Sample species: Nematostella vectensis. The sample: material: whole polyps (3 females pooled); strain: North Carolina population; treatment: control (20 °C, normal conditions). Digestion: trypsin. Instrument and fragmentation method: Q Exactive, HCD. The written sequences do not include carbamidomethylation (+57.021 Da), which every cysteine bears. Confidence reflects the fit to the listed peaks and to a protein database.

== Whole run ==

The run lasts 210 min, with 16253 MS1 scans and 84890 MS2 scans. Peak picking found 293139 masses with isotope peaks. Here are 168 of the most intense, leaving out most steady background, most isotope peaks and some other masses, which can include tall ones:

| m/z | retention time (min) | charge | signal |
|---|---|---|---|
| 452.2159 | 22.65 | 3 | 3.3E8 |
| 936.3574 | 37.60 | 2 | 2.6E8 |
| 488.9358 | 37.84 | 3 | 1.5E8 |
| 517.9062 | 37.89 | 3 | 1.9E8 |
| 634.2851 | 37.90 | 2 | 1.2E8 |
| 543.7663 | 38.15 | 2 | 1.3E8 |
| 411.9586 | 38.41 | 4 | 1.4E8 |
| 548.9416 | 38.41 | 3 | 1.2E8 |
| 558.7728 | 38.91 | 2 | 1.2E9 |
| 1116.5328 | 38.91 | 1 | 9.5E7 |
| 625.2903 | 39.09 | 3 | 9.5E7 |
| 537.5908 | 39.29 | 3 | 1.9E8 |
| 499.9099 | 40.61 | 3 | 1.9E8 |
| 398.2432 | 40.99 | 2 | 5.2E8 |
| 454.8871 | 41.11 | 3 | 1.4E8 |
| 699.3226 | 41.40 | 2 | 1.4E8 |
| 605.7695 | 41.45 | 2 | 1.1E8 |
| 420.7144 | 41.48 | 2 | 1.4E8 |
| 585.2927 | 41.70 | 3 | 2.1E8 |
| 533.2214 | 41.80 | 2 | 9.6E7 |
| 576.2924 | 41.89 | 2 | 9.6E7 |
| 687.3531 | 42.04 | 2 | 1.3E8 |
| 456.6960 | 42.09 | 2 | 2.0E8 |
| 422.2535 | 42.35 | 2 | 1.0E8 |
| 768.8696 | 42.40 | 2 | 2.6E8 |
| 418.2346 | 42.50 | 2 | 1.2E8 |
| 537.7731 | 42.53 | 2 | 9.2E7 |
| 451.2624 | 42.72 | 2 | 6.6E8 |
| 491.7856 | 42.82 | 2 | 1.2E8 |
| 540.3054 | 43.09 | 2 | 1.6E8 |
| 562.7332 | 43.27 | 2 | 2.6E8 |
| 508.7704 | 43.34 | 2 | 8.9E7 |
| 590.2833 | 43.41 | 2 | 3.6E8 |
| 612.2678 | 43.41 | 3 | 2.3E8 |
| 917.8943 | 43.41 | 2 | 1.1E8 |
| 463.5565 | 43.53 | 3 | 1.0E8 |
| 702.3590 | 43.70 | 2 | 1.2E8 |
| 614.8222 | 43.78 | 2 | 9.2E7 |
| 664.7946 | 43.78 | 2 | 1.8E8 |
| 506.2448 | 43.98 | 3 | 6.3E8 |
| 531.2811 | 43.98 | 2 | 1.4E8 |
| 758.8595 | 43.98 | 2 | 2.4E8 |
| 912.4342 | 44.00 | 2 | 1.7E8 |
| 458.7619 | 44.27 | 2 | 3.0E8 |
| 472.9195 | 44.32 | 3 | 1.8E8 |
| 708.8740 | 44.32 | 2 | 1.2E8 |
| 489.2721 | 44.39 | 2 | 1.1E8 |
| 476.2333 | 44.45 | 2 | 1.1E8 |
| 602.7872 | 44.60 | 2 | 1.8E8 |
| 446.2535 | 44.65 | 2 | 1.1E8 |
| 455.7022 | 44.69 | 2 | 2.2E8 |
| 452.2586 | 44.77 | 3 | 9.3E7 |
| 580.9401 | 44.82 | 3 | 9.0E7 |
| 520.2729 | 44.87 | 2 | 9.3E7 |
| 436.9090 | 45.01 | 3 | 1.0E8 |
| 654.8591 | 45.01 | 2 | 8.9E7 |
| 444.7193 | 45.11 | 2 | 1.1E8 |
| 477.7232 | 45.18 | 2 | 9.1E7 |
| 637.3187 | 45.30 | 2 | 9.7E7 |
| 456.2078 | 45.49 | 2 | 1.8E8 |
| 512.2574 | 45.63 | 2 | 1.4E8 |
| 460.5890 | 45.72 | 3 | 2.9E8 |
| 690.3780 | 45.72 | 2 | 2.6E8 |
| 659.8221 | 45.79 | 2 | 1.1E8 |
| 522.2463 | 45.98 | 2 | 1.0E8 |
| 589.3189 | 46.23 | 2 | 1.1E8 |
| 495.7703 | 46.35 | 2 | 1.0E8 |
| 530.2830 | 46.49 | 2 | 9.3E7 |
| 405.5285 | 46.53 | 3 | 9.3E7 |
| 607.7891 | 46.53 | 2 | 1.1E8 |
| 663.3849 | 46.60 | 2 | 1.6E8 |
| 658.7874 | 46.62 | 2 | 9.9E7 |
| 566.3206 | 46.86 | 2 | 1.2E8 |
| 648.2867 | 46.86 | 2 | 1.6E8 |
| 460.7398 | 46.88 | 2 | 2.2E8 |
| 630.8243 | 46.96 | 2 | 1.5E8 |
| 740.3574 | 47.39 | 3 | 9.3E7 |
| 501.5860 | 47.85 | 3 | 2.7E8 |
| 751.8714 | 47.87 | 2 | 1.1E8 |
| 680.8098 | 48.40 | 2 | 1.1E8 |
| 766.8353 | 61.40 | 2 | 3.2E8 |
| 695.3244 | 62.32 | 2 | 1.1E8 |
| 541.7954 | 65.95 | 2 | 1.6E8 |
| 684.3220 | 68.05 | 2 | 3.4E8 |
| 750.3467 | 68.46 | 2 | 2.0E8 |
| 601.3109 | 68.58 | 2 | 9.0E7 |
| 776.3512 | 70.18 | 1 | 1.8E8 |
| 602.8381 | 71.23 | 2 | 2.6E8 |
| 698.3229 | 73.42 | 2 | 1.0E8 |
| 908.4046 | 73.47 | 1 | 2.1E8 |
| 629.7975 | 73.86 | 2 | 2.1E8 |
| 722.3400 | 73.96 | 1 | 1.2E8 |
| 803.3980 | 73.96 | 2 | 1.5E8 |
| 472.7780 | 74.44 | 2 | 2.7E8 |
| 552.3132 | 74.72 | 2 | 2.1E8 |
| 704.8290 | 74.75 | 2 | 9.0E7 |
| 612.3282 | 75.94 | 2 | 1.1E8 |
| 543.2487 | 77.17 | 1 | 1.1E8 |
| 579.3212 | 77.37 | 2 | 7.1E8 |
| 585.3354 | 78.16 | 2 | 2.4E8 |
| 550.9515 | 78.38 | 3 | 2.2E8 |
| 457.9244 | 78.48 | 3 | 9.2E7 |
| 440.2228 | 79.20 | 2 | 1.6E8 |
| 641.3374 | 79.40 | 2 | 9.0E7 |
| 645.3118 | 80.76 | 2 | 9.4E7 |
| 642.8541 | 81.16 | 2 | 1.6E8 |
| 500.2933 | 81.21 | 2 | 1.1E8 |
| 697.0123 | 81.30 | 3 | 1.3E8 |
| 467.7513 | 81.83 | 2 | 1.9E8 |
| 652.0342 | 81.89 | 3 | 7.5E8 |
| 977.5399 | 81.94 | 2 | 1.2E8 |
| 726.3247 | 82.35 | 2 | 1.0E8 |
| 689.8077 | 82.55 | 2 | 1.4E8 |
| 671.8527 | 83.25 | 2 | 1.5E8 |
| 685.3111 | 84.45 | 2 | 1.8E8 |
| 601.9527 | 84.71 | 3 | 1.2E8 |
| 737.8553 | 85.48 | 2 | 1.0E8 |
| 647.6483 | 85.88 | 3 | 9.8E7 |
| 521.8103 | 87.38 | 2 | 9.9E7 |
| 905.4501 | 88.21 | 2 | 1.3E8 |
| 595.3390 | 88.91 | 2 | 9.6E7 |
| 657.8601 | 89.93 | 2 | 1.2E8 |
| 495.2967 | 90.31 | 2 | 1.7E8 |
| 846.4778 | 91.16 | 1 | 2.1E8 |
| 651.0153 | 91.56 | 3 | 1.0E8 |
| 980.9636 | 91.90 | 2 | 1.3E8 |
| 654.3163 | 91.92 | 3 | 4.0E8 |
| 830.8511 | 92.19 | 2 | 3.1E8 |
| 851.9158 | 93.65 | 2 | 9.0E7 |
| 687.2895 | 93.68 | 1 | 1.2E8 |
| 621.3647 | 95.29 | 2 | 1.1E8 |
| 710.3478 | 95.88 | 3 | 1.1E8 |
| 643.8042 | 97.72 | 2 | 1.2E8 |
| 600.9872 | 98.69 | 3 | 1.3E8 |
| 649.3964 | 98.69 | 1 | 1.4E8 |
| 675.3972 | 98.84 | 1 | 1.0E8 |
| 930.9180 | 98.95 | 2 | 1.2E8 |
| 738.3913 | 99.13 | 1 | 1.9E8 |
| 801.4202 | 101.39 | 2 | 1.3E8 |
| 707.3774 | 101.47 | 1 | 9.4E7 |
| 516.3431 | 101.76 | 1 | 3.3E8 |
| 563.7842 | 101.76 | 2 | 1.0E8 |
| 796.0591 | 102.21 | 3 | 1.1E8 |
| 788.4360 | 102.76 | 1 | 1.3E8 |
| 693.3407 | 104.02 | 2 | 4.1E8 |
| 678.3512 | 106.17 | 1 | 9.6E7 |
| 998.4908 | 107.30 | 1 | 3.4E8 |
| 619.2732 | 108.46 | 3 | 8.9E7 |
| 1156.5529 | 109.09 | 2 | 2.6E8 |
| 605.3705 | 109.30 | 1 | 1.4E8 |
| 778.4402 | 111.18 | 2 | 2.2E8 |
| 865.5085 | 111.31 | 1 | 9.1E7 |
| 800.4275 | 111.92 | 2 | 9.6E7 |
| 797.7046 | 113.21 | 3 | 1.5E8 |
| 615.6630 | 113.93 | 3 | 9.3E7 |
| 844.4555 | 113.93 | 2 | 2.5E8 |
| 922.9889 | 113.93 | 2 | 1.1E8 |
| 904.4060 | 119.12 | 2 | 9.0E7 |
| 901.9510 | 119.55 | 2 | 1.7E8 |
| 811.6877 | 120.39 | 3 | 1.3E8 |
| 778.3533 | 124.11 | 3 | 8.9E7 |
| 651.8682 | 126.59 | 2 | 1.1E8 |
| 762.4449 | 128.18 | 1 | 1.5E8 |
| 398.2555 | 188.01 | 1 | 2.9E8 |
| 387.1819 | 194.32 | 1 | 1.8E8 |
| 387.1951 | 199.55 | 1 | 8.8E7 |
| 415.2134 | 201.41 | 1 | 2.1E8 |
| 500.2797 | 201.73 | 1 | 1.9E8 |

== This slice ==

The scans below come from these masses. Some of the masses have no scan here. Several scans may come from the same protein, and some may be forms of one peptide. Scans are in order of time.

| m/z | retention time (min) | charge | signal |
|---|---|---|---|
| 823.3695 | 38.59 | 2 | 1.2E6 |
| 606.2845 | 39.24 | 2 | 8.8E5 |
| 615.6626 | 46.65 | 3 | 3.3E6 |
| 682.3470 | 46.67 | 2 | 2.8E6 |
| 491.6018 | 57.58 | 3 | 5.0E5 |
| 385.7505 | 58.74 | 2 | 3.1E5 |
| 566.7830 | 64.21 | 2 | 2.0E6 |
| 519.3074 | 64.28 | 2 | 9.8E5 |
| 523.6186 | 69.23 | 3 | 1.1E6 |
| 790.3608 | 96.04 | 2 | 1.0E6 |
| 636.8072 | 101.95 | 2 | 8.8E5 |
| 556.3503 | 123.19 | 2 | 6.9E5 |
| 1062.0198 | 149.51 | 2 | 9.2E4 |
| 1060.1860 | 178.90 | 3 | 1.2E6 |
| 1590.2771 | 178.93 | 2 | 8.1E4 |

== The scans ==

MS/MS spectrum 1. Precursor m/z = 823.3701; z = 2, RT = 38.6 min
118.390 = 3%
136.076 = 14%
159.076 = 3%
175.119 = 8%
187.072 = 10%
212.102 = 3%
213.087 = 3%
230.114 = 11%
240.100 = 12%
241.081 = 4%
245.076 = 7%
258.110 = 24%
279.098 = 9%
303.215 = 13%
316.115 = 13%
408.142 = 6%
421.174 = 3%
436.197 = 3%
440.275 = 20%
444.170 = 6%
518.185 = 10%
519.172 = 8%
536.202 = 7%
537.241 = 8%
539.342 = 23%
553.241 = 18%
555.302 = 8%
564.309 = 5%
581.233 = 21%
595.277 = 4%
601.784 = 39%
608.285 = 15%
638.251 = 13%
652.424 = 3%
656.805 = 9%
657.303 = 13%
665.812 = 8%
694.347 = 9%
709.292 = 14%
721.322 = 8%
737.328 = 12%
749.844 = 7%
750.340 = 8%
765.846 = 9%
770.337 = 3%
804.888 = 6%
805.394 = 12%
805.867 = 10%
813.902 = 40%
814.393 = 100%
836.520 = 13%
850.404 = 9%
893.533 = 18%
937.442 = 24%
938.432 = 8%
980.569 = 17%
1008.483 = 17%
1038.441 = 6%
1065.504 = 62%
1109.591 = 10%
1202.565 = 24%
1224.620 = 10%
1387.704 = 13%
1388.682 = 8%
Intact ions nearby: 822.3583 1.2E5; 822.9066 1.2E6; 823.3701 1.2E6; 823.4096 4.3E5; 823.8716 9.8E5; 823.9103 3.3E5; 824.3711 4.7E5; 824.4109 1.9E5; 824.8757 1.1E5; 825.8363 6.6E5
Ions assigned:
175.12  y(1)
436.20  y(3)
537.24  y(4)
608.29  y(5)
737.33  y(6)
850.40  y(7)
937.44  y(8)
1008.48  y(9)
1065.50  y(10)
1202.57  y(11)
601.78  y(11)²⁺
665.81  y(12)²⁺
765.85  y(14)²⁺
187.07  b(2)
316.12  b(3)
444.17  b(4)
581.23  b(5)
638.25  b(6)
709.29  b(7)
1038.44  b(10)
656.81  y(12)-H2O²⁺
657.30  y(12)-NH3²⁺
721.32  y(13)-H2O²⁺
159.08  a(2)
553.24  a(5)
230.11  internal EQ-CO
240.10  internal EQ-H2O
258.11  internal EQ
Candidate: DAEQHGASLEATCTR
How sure: very high
Source protein: Uncharacterized protein (NEMVEDRAFT_v1g243534, A7S8C3)

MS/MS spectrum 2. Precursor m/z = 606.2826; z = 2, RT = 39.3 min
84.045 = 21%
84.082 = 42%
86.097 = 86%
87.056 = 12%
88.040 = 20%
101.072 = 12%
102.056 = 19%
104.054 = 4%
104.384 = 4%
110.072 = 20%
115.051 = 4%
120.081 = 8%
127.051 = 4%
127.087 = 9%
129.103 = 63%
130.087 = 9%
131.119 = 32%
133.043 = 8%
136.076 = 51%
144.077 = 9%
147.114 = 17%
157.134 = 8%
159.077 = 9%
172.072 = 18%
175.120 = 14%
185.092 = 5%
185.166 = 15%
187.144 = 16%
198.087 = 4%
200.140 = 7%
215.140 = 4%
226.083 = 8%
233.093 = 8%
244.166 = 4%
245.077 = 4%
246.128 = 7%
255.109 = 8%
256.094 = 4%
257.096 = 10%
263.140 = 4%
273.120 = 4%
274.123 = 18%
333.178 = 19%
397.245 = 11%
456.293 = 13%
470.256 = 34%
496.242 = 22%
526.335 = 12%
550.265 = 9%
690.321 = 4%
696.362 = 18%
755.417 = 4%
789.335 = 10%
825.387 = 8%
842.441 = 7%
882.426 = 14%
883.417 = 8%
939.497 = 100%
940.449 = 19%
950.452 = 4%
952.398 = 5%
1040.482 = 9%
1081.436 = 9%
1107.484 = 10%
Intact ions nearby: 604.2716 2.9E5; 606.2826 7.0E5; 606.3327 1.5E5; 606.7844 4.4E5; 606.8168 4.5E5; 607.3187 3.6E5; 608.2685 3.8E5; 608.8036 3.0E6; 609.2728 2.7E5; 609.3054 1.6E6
Ions assigned:
147.11  y(1)
333.18  y(3)
496.24  y(4)
696.36  y(6)
825.39  y(7)
882.43  y(8)
1040.48  y(10)
172.07  b(2)
273.12  b(3)
129.10  y(1)-H2O
130.09  y(1)-NH3
255.11  b(3)-H2O
256.09  b(3)-NH3
87.06  a(1)
144.08  a(2)
84.05  imm. E-H2O
84.08  imm. K-NH3
86.10  imm. L/I
102.06  imm. E
136.08  imm. Y
Candidate: NGTGGESIYGEK
How sure: very high
Source protein: Peptidyl-prolyl cis-trans isomerase D (NEMVEDRAFT_v1g103092, A7S3C4)

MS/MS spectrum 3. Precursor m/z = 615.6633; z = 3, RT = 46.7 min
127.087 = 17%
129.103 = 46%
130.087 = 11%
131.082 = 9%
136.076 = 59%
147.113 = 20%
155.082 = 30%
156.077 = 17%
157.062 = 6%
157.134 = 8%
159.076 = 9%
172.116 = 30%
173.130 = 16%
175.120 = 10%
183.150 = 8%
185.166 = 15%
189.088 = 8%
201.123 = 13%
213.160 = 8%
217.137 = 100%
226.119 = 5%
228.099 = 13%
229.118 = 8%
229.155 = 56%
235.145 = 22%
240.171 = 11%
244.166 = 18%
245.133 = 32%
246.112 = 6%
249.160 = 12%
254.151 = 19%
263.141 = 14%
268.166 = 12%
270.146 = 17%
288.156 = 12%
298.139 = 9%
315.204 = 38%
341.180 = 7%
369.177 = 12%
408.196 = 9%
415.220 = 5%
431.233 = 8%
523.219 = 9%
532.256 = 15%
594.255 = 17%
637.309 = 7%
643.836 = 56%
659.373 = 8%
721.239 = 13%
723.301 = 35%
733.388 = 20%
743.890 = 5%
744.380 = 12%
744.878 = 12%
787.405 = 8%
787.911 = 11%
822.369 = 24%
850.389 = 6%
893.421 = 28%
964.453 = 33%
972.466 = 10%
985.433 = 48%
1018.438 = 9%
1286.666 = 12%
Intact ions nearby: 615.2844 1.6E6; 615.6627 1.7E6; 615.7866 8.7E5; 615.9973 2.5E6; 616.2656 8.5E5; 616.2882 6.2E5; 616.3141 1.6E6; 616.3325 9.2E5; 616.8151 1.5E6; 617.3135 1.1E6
Ions assigned:
147.11  y(1)
315.20  y(3)
659.37  y(6)
1286.67  y(13)
643.84  y(13)²⁺
743.89  y(15)²⁺
787.41  y(16)²⁺
159.08  b(2)
129.10  y(1)-H2O
130.09  y(1)-NH3
201.12  y(2)-NH3
254.15  b(3)-H2O
341.18  b(4)-H2O
131.08  a(2)
244.17  a(3)
787.91  y(16)²⁺ isotope
Candidate: ASLSSLPSSGEAVTKDPAK
How sure: high
Source protein: Uncharacterized protein (NEMVEDRAFT_v1g243534, A7S8C3)

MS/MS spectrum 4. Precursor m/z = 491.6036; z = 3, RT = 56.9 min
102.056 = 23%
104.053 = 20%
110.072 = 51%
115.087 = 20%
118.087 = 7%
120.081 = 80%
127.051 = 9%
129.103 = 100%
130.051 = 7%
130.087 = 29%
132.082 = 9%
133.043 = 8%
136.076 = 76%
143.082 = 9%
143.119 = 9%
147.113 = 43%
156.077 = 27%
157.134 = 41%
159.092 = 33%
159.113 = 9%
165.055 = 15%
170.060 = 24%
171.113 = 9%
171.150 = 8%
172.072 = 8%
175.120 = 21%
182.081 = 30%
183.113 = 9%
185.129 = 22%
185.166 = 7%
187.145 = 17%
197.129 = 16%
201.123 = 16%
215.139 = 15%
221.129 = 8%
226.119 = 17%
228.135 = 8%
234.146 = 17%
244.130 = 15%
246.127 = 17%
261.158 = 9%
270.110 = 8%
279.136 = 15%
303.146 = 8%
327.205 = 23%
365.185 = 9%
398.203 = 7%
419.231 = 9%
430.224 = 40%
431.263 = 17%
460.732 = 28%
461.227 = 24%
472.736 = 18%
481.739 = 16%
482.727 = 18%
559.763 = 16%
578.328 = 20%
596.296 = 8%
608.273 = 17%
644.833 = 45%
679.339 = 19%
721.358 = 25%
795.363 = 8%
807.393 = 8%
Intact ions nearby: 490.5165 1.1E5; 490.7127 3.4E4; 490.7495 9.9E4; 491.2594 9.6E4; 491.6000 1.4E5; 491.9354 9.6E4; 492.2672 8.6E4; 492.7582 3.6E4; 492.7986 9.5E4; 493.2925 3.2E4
Ions assigned:
147.11  y(1)
234.15  y(2)
365.19  y(3)
608.27  y(5)
721.36  y(6)
644.83  y(12)²⁺
430.22  y(12)³⁺
185.13  b(2)
129.10  y(1)-H2O
130.09  y(1)-NH3
157.13  a(2)
226.12  internal APG
270.11  internal PGD
398.20  internal PGDK
102.06  imm. E
104.05  imm. M
Candidate: LAPGDKGIINEMSK
How sure: very high
Source protein: Peptidyl-prolyl cis-trans isomerase D (NEMVEDRAFT_v1g103092, A7S3C4)

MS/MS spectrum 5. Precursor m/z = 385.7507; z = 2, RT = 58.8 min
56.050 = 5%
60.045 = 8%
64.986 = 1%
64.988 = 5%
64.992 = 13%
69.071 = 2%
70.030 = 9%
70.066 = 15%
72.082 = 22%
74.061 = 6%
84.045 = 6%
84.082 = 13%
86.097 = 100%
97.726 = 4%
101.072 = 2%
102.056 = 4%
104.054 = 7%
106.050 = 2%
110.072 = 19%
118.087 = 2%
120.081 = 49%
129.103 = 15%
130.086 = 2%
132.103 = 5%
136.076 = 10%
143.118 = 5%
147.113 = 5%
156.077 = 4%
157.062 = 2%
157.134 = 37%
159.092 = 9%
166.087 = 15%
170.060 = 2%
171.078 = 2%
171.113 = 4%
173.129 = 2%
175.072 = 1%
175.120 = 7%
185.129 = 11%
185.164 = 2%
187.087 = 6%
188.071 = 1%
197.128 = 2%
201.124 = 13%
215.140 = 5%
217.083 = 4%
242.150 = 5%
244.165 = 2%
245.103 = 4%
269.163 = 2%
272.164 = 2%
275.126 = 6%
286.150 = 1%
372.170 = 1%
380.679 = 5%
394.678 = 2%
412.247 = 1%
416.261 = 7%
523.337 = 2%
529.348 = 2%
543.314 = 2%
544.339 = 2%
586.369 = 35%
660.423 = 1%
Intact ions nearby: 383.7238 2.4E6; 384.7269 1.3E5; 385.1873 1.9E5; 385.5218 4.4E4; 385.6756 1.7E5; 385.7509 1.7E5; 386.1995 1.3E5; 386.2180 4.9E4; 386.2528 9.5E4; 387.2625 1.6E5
Ions assigned:
175.12  y(1)
416.26  y(3)
529.35  y(4)
586.37  y(5)
185.13  b(2)
242.15  b(3)
286.15  y(2)-NH3
157.13  a(2)
84.05  imm. Q-NH3
86.10  imm. L/I
101.07  imm. Q
Candidate: ALGILQR
How sure: moderate
Source protein: Uncharacterized protein (NEMVEDRAFT_v1g243534, A7S8C3), if the peptide is right

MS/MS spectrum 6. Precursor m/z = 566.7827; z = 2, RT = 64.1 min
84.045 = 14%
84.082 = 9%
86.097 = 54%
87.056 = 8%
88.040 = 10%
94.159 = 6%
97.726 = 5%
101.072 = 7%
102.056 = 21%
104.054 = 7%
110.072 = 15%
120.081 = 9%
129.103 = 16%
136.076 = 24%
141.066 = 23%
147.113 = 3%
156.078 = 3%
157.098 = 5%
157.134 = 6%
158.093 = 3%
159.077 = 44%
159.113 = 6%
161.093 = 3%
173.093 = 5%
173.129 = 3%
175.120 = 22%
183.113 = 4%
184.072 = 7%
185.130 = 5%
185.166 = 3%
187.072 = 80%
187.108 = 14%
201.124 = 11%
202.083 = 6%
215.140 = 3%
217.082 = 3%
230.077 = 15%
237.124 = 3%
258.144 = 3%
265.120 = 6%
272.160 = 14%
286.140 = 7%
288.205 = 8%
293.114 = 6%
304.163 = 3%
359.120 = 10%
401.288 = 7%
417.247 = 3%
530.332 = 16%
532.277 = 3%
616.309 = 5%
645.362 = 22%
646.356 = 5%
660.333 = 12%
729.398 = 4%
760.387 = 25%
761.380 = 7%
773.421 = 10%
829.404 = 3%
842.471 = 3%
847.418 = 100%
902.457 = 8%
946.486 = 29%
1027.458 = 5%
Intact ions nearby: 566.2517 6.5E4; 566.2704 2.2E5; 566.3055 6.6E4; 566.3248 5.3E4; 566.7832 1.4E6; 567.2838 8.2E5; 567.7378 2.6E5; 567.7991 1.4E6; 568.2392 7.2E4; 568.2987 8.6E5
Ions assigned:
175.12  y(1)
288.21  y(2)
401.29  y(3)
530.33  y(4)
645.36  y(5)
760.39  y(6)
847.42  y(7)
946.49  y(8)
187.07  b(2)
286.14  b(3)
158.09  y(1)-NH3
829.40  y(7)-H2O
159.08  a(2)
258.14  a(3)
159.11  internal VS-CO
187.11  internal VS
84.05  imm. E-H2O
86.10  imm. L/I
88.04  imm. D
102.06  imm. E
Candidate: GEVSDDELLR
How sure: very high
Source protein: Uncharacterized protein (NEMVEDRAFT_v1g243534, A7S8C3)

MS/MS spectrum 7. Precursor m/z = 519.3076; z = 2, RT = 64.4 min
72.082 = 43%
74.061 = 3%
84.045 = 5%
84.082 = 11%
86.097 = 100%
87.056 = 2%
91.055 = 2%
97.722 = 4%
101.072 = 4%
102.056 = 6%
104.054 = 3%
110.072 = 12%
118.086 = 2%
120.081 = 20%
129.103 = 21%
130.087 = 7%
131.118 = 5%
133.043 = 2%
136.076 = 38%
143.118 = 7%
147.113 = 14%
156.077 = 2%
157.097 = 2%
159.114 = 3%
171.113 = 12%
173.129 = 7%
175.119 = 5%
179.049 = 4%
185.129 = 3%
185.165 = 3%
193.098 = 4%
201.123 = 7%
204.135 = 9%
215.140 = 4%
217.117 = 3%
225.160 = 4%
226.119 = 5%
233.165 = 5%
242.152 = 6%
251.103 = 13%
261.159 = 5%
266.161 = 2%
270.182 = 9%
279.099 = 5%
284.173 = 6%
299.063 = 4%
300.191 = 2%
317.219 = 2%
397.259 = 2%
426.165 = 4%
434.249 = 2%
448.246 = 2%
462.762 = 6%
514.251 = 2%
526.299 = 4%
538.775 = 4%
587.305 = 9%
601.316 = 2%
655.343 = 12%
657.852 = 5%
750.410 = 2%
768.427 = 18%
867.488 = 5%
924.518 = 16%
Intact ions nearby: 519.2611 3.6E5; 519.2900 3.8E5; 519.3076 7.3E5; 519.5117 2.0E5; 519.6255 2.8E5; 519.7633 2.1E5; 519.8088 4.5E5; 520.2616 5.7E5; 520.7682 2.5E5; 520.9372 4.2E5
Ions assigned:
147.11  y(1)
284.17  y(2)
397.26  y(3)
526.30  y(4)
655.34  y(5)
768.43  y(6)
867.49  y(7)
434.25  y(7)²⁺
924.52  y(8)
462.76  y(8)²⁺
171.11  b(2)
270.18  b(3)
129.10  y(1)-H2O
130.09  y(1)-NH3
266.16  y(2)-H2O
750.41  y(6)-H2O
143.12  a(2)
157.10  internal GV
72.08  imm. V
84.05  imm. E-H2O
84.08  imm. K-NH3
86.10  imm. L/I
102.06  imm. E
110.07  imm. H
Candidate: IGVLEELHK
How sure: very high
Source protein: Uncharacterized protein (NEMVEDRAFT_v1g243534, A7S8C3)

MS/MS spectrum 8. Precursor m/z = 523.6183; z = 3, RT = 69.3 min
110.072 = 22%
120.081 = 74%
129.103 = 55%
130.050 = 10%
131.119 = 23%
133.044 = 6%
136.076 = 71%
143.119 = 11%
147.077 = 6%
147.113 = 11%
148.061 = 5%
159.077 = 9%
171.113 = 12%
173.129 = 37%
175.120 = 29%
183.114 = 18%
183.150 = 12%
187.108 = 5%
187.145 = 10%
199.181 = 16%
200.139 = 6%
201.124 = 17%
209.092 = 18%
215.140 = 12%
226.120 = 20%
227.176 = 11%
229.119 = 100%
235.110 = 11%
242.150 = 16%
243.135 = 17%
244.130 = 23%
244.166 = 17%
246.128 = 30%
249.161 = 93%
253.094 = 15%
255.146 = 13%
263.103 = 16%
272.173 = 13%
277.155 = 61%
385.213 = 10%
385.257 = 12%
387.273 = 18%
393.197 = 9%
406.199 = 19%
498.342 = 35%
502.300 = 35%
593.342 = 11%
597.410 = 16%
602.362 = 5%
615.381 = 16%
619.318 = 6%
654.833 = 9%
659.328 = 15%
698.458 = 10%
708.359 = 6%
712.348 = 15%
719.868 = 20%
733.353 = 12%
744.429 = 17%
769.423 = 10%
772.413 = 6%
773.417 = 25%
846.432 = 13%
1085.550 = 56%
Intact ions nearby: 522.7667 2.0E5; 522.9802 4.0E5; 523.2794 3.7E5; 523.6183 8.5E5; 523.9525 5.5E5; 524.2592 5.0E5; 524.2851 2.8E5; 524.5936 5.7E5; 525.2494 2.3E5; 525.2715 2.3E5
Ions assigned:
175.12  y(1)
387.27  y(3)
502.30  y(4)
615.38  y(5)
744.43  y(6)
1085.55  y(9)
242.15  b(2)
719.87  y(12)-NH3²⁺
Candidate: LQNKPEDEIDVLR
How sure: very high
Source protein: Eukaryotic translation initiation factor 3 subunit L (v1g169424, A7SDW5)

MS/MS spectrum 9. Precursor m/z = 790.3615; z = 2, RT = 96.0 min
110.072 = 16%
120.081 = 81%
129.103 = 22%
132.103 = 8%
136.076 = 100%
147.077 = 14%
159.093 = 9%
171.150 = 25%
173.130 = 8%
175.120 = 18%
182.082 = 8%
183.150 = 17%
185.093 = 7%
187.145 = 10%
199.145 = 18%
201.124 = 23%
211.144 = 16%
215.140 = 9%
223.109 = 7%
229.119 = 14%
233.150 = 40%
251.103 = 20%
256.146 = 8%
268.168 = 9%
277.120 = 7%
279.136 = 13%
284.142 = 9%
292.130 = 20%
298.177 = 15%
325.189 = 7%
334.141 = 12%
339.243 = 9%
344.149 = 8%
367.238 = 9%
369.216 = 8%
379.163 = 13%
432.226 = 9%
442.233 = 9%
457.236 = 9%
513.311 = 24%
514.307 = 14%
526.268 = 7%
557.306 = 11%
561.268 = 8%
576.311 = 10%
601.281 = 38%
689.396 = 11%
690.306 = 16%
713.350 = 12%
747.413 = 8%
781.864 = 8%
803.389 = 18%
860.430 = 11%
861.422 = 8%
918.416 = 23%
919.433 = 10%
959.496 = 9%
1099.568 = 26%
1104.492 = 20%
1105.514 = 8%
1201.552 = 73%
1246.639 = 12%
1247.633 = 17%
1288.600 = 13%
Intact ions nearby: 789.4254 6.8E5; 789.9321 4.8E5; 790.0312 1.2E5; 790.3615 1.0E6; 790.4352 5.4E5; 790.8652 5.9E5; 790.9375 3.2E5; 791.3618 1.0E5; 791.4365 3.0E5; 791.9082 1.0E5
Ions assigned:
175.12  y(1)
432.23  y(4)
561.27  y(5)
690.31  y(6)
803.39  y(7)
918.42  y(8)
1104.49  y(9)
1201.55  y(10)
601.28  y(10)²⁺
1288.60  y(11)
292.13  b(3)
379.16  b(4)
136.08  imm. Y
159.09  imm. W
Candidate: GAYSPWDLEEAGER
How sure: very high
Source protein: Uncharacterized protein (NEMVEDRAFT_v1g243534, A7S8C3)

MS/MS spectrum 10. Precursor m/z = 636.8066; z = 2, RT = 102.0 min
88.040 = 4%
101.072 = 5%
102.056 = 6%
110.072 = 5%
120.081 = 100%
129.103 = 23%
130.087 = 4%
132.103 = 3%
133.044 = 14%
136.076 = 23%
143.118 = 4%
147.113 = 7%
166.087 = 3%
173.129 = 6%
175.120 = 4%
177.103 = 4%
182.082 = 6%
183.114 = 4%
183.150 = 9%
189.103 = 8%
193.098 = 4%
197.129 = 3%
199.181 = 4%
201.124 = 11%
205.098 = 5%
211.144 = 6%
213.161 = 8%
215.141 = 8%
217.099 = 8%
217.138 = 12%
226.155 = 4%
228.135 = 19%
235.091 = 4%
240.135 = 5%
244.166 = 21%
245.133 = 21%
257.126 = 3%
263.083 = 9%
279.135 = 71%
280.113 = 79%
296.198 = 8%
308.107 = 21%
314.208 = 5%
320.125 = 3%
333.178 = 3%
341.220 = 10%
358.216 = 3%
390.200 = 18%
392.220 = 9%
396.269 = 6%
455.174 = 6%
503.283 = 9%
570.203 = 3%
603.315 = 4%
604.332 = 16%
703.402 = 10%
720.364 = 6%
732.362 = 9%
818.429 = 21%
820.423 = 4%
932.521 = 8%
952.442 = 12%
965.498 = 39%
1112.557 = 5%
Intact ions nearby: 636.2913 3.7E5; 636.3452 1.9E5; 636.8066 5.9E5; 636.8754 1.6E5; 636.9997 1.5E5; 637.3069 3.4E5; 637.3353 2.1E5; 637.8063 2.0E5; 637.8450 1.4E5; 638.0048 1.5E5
Ions assigned:
147.11  y(1)
333.18  y(3)
390.20  y(4)
503.28  y(5)
604.33  y(6)
703.40  y(7)
818.43  y(8)
965.50  y(9)
1112.56  y(10)
308.11  b(2)
455.17  b(3)
570.20  b(4)
129.10  y(1)-H2O
130.09  y(1)-NH3
133.04  a(1)
280.11  a(2)
173.13  internal VT-CO
183.11  internal VT-H2O
197.13  internal TI-H2O
201.12  internal VT
215.14  internal TI
228.14  internal IGG
296.20  internal VTI-H2O
314.21  internal VTI
88.04  imm. D
102.06  imm. E
120.08  imm. F
Candidate: CFFDVTIGGEK
How sure: very high
Source protein: Peptidyl-prolyl cis-trans isomerase D (NEMVEDRAFT_v1g103092, A7S3C4)

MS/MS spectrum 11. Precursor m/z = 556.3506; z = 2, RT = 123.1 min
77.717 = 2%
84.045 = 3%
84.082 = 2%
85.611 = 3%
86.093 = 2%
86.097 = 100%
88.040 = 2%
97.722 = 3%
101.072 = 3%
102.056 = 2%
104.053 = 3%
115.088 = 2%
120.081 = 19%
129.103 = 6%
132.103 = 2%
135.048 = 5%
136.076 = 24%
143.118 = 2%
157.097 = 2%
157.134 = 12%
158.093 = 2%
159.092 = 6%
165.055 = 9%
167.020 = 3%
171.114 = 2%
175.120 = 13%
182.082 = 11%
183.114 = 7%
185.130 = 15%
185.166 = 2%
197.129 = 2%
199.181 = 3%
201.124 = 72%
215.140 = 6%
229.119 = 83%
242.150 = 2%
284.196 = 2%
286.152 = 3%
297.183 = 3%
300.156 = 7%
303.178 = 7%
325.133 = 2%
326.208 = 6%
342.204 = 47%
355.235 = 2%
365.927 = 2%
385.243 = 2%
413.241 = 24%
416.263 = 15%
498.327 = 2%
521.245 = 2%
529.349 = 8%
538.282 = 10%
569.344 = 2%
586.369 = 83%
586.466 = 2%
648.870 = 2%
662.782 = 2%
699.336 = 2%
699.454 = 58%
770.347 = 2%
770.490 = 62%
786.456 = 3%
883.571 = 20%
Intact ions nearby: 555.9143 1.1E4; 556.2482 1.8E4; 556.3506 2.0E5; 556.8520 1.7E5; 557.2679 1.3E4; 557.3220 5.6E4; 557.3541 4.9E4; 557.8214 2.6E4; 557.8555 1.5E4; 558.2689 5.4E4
Ions assigned:
175.12  y(1)
303.18  y(2)
416.26  y(3)
529.35  y(4)
586.37  y(5)
699.45  y(6)
770.49  y(7)
883.57  y(8)
229.12  b(2)
342.20  b(3)
413.24  b(4)
158.09  y(1)-NH3
286.15  y(2)-NH3
569.34  y(5)-NH3
88.04  a(1)
201.12  a(2)
385.24  a(4)
143.12  internal LG-CO
157.13  internal LA-CO
171.11  internal LG
185.13  internal LA
242.15  internal LQ
284.20  internal LGI
355.24  internal ILQ
84.05  imm. Q-NH3
86.10  imm. L/I
101.07  imm. Q
Candidate: DLLALGILQR
How sure: very high
Source protein: Uncharacterized protein (NEMVEDRAFT_v1g243534, A7S8C3)

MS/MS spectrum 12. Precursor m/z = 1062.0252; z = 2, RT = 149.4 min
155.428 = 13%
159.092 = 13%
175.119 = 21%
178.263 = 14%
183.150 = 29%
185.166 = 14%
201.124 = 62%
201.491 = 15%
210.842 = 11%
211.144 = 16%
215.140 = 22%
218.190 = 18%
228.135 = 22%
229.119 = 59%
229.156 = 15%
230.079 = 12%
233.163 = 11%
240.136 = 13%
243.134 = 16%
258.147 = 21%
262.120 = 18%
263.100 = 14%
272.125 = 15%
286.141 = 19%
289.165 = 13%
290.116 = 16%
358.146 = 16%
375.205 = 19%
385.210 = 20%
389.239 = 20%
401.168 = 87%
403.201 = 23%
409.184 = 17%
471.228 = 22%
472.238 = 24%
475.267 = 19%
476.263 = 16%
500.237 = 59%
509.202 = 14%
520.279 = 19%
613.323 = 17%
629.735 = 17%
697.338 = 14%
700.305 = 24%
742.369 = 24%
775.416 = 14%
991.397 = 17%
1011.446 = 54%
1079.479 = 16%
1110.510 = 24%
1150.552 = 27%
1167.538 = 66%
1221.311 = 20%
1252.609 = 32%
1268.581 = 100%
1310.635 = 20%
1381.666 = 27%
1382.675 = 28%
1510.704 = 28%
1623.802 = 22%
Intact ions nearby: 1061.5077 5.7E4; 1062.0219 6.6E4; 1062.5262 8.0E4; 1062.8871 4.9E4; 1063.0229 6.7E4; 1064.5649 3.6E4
Ions assigned:
389.24  y(3)
520.28  y(4)
1011.45  y(8)
1110.51  y(9)
1167.54  y(10)
1268.58  y(11)
1381.67  y(12)
1510.70  y(13)
1623.80  y(14)
229.12  b(2)
286.14  b(3)
401.17  b(4)
500.24  b(5)
613.32  b(6)
742.37  b(7)
201.12  a(2)
258.15  a(3)
472.24  a(5)
215.14  internal IT
230.08  internal ND
243.13  internal LE
272.13  internal GDV
385.21  internal LGDV
1382.68  y(12) isotope
Candidate: DLGDVLEITGVNDDFMLEK
How sure: very high
Source protein: Probable RNA polymerase II nuclear localization protein SLC7A6OS (NEMVEDRAFT_v1g241939, A7S089)

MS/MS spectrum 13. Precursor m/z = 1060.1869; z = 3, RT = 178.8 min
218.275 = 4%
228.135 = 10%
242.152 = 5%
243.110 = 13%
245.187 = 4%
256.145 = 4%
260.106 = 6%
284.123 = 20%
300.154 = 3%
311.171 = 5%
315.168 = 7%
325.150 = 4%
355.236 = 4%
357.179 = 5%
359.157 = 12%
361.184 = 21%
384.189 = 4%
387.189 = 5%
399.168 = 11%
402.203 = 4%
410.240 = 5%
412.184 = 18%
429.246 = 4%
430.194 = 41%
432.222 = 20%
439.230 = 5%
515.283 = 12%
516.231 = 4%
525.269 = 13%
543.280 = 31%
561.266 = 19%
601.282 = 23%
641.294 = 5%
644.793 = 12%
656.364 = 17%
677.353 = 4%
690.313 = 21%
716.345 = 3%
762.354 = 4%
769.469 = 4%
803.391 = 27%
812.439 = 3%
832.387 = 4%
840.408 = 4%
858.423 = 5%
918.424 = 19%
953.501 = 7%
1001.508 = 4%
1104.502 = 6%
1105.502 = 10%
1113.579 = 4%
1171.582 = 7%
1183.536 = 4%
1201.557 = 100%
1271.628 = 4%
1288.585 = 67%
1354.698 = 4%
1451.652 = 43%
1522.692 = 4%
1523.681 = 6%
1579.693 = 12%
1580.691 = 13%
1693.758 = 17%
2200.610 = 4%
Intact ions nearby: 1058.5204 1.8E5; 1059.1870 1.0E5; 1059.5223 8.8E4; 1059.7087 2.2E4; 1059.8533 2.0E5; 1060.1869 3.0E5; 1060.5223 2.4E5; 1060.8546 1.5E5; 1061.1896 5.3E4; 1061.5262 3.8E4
Ions assigned:
361.18  y(3)
432.22  y(4)
561.27  y(5)
690.31  y(6)
803.39  y(7)
402.20  y(7)²⁺
918.42  y(8)
1104.50  y(9)
1201.56  y(10)
601.28  y(10)²⁺
1288.59  y(11)
644.79  y(11)²⁺
1451.65  y(12)
1522.69  y(13)
1579.69  y(14)
1693.76  y(15)
359.16  b(4)
430.19  b(5)
543.28  b(6)
656.36  b(7)
858.42  b(9)
1171.58  b(12)
1183.54  y(10)-H2O
284.12  b(3)-H2O
412.18  b(5)-H2O
525.27  b(6)-H2O
840.41  b(9)-H2O
953.50  b(10)-H2O
515.28  a(6)
228.14  internal LN
242.15  internal GAI
243.11  internal NGA
315.17  internal SVGA
355.24  internal GAII
387.19  internal DSLA
399.17  internal PWD
641.29  internal PWDLE
1105.50  y(9) isotope
1580.69  y(14) isotope
Candidate: DSVGAIIDSLAEVTLNGAYSPWDLEEAGER as its M+1 isotope
How sure: very high
Source protein: Uncharacterized protein (NEMVEDRAFT_v1g243534, A7S8C3)

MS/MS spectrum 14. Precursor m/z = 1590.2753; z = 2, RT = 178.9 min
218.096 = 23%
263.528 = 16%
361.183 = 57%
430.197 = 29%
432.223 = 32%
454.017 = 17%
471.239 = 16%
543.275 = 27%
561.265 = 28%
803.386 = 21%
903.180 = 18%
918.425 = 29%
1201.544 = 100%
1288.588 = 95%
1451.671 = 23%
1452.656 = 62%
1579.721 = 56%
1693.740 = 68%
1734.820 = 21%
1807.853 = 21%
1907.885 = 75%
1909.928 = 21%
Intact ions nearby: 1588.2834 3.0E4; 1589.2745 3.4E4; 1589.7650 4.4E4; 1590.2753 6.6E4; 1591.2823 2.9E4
Ions assigned:
361.18  y(3)
432.22  y(4)
561.27  y(5)
803.39  y(7)
918.43  y(8)
1201.54  y(10)
1288.59  y(11)
1451.67  y(12)
1579.72  y(14)
1693.74  y(15)
1907.89  y(17)
430.20  b(5)
543.28  b(6)
Candidate: DSVGAIIDSLAEVTLNGAYSPWDLEEAGER as its M+2 isotope
How sure: high
Source protein: Uncharacterized protein (NEMVEDRAFT_v1g243534, A7S8C3)

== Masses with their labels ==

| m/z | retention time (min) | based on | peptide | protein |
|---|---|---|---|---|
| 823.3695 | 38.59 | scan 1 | DAEQHGASLEATCTR | Uncharacterized protein (A7S8C3) |
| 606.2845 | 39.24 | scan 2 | NGTGGESIYGEK | Peptidyl-prolyl cis-trans isomerase D (A7S3C4) |
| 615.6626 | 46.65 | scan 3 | ASLSSLPSSGEAVTKDPAK | Uncharacterized protein (A7S8C3) |
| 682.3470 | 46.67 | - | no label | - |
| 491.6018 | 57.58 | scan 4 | LAPGDKGIINEMSK | Peptidyl-prolyl cis-trans isomerase D (A7S3C4) |
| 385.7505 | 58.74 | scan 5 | ALGILQR (uncertain) | Uncharacterized protein (A7S8C3), if the peptide is right |
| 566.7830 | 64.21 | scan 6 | GEVSDDELLR | Uncharacterized protein (A7S8C3) |
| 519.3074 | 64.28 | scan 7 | IGVLEELHK | Uncharacterized protein (A7S8C3) |
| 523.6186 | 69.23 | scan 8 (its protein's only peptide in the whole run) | LQNKPEDEIDVLR | v1g169424 (rests on one peptide) |
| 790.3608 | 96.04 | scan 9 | GAYSPWDLEEAGER | Uncharacterized protein (A7S8C3) |
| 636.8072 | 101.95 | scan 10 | CFFDVTIGGEK | Peptidyl-prolyl cis-trans isomerase D (A7S3C4) |
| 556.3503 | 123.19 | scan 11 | DLLALGILQR | Uncharacterized protein (A7S8C3) |
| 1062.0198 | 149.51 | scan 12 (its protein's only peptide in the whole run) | DLGDVLEITGVNDDFMLEK | Probable RNA polymerase II nuclear localization protein SLC7A6OS (A7S089) (rests on one peptide) |
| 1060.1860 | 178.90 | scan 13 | DSVGAIIDSLAEVTLNGAYSPWDLEEAGER as its M+1 isotope | Uncharacterized protein (A7S8C3) |
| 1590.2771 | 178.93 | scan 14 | DSVGAIIDSLAEVTLNGAYSPWDLEEAGER as its M+2 isotope | Uncharacterized protein (A7S8C3) |

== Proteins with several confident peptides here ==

- Scans 1, 3, 6, 7, 9, 11, 13 and 14: 7 peptides of Uncharacterized protein (NEMVEDRAFT_v1g243534, A7S8C3). These scans cover residues 116-130, 142-171, 185-193, 250-268, 298-307 and 381-390 of its 696 residues. Scan 5 may belong here too.
- Scans 2, 4 and 10: 3 peptides of Peptidyl-prolyl cis-trans isomerase D (NEMVEDRAFT_v1g103092, A7S3C4). These scans cover residues 18-28, 91-102 and 336-349 of its 370 residues.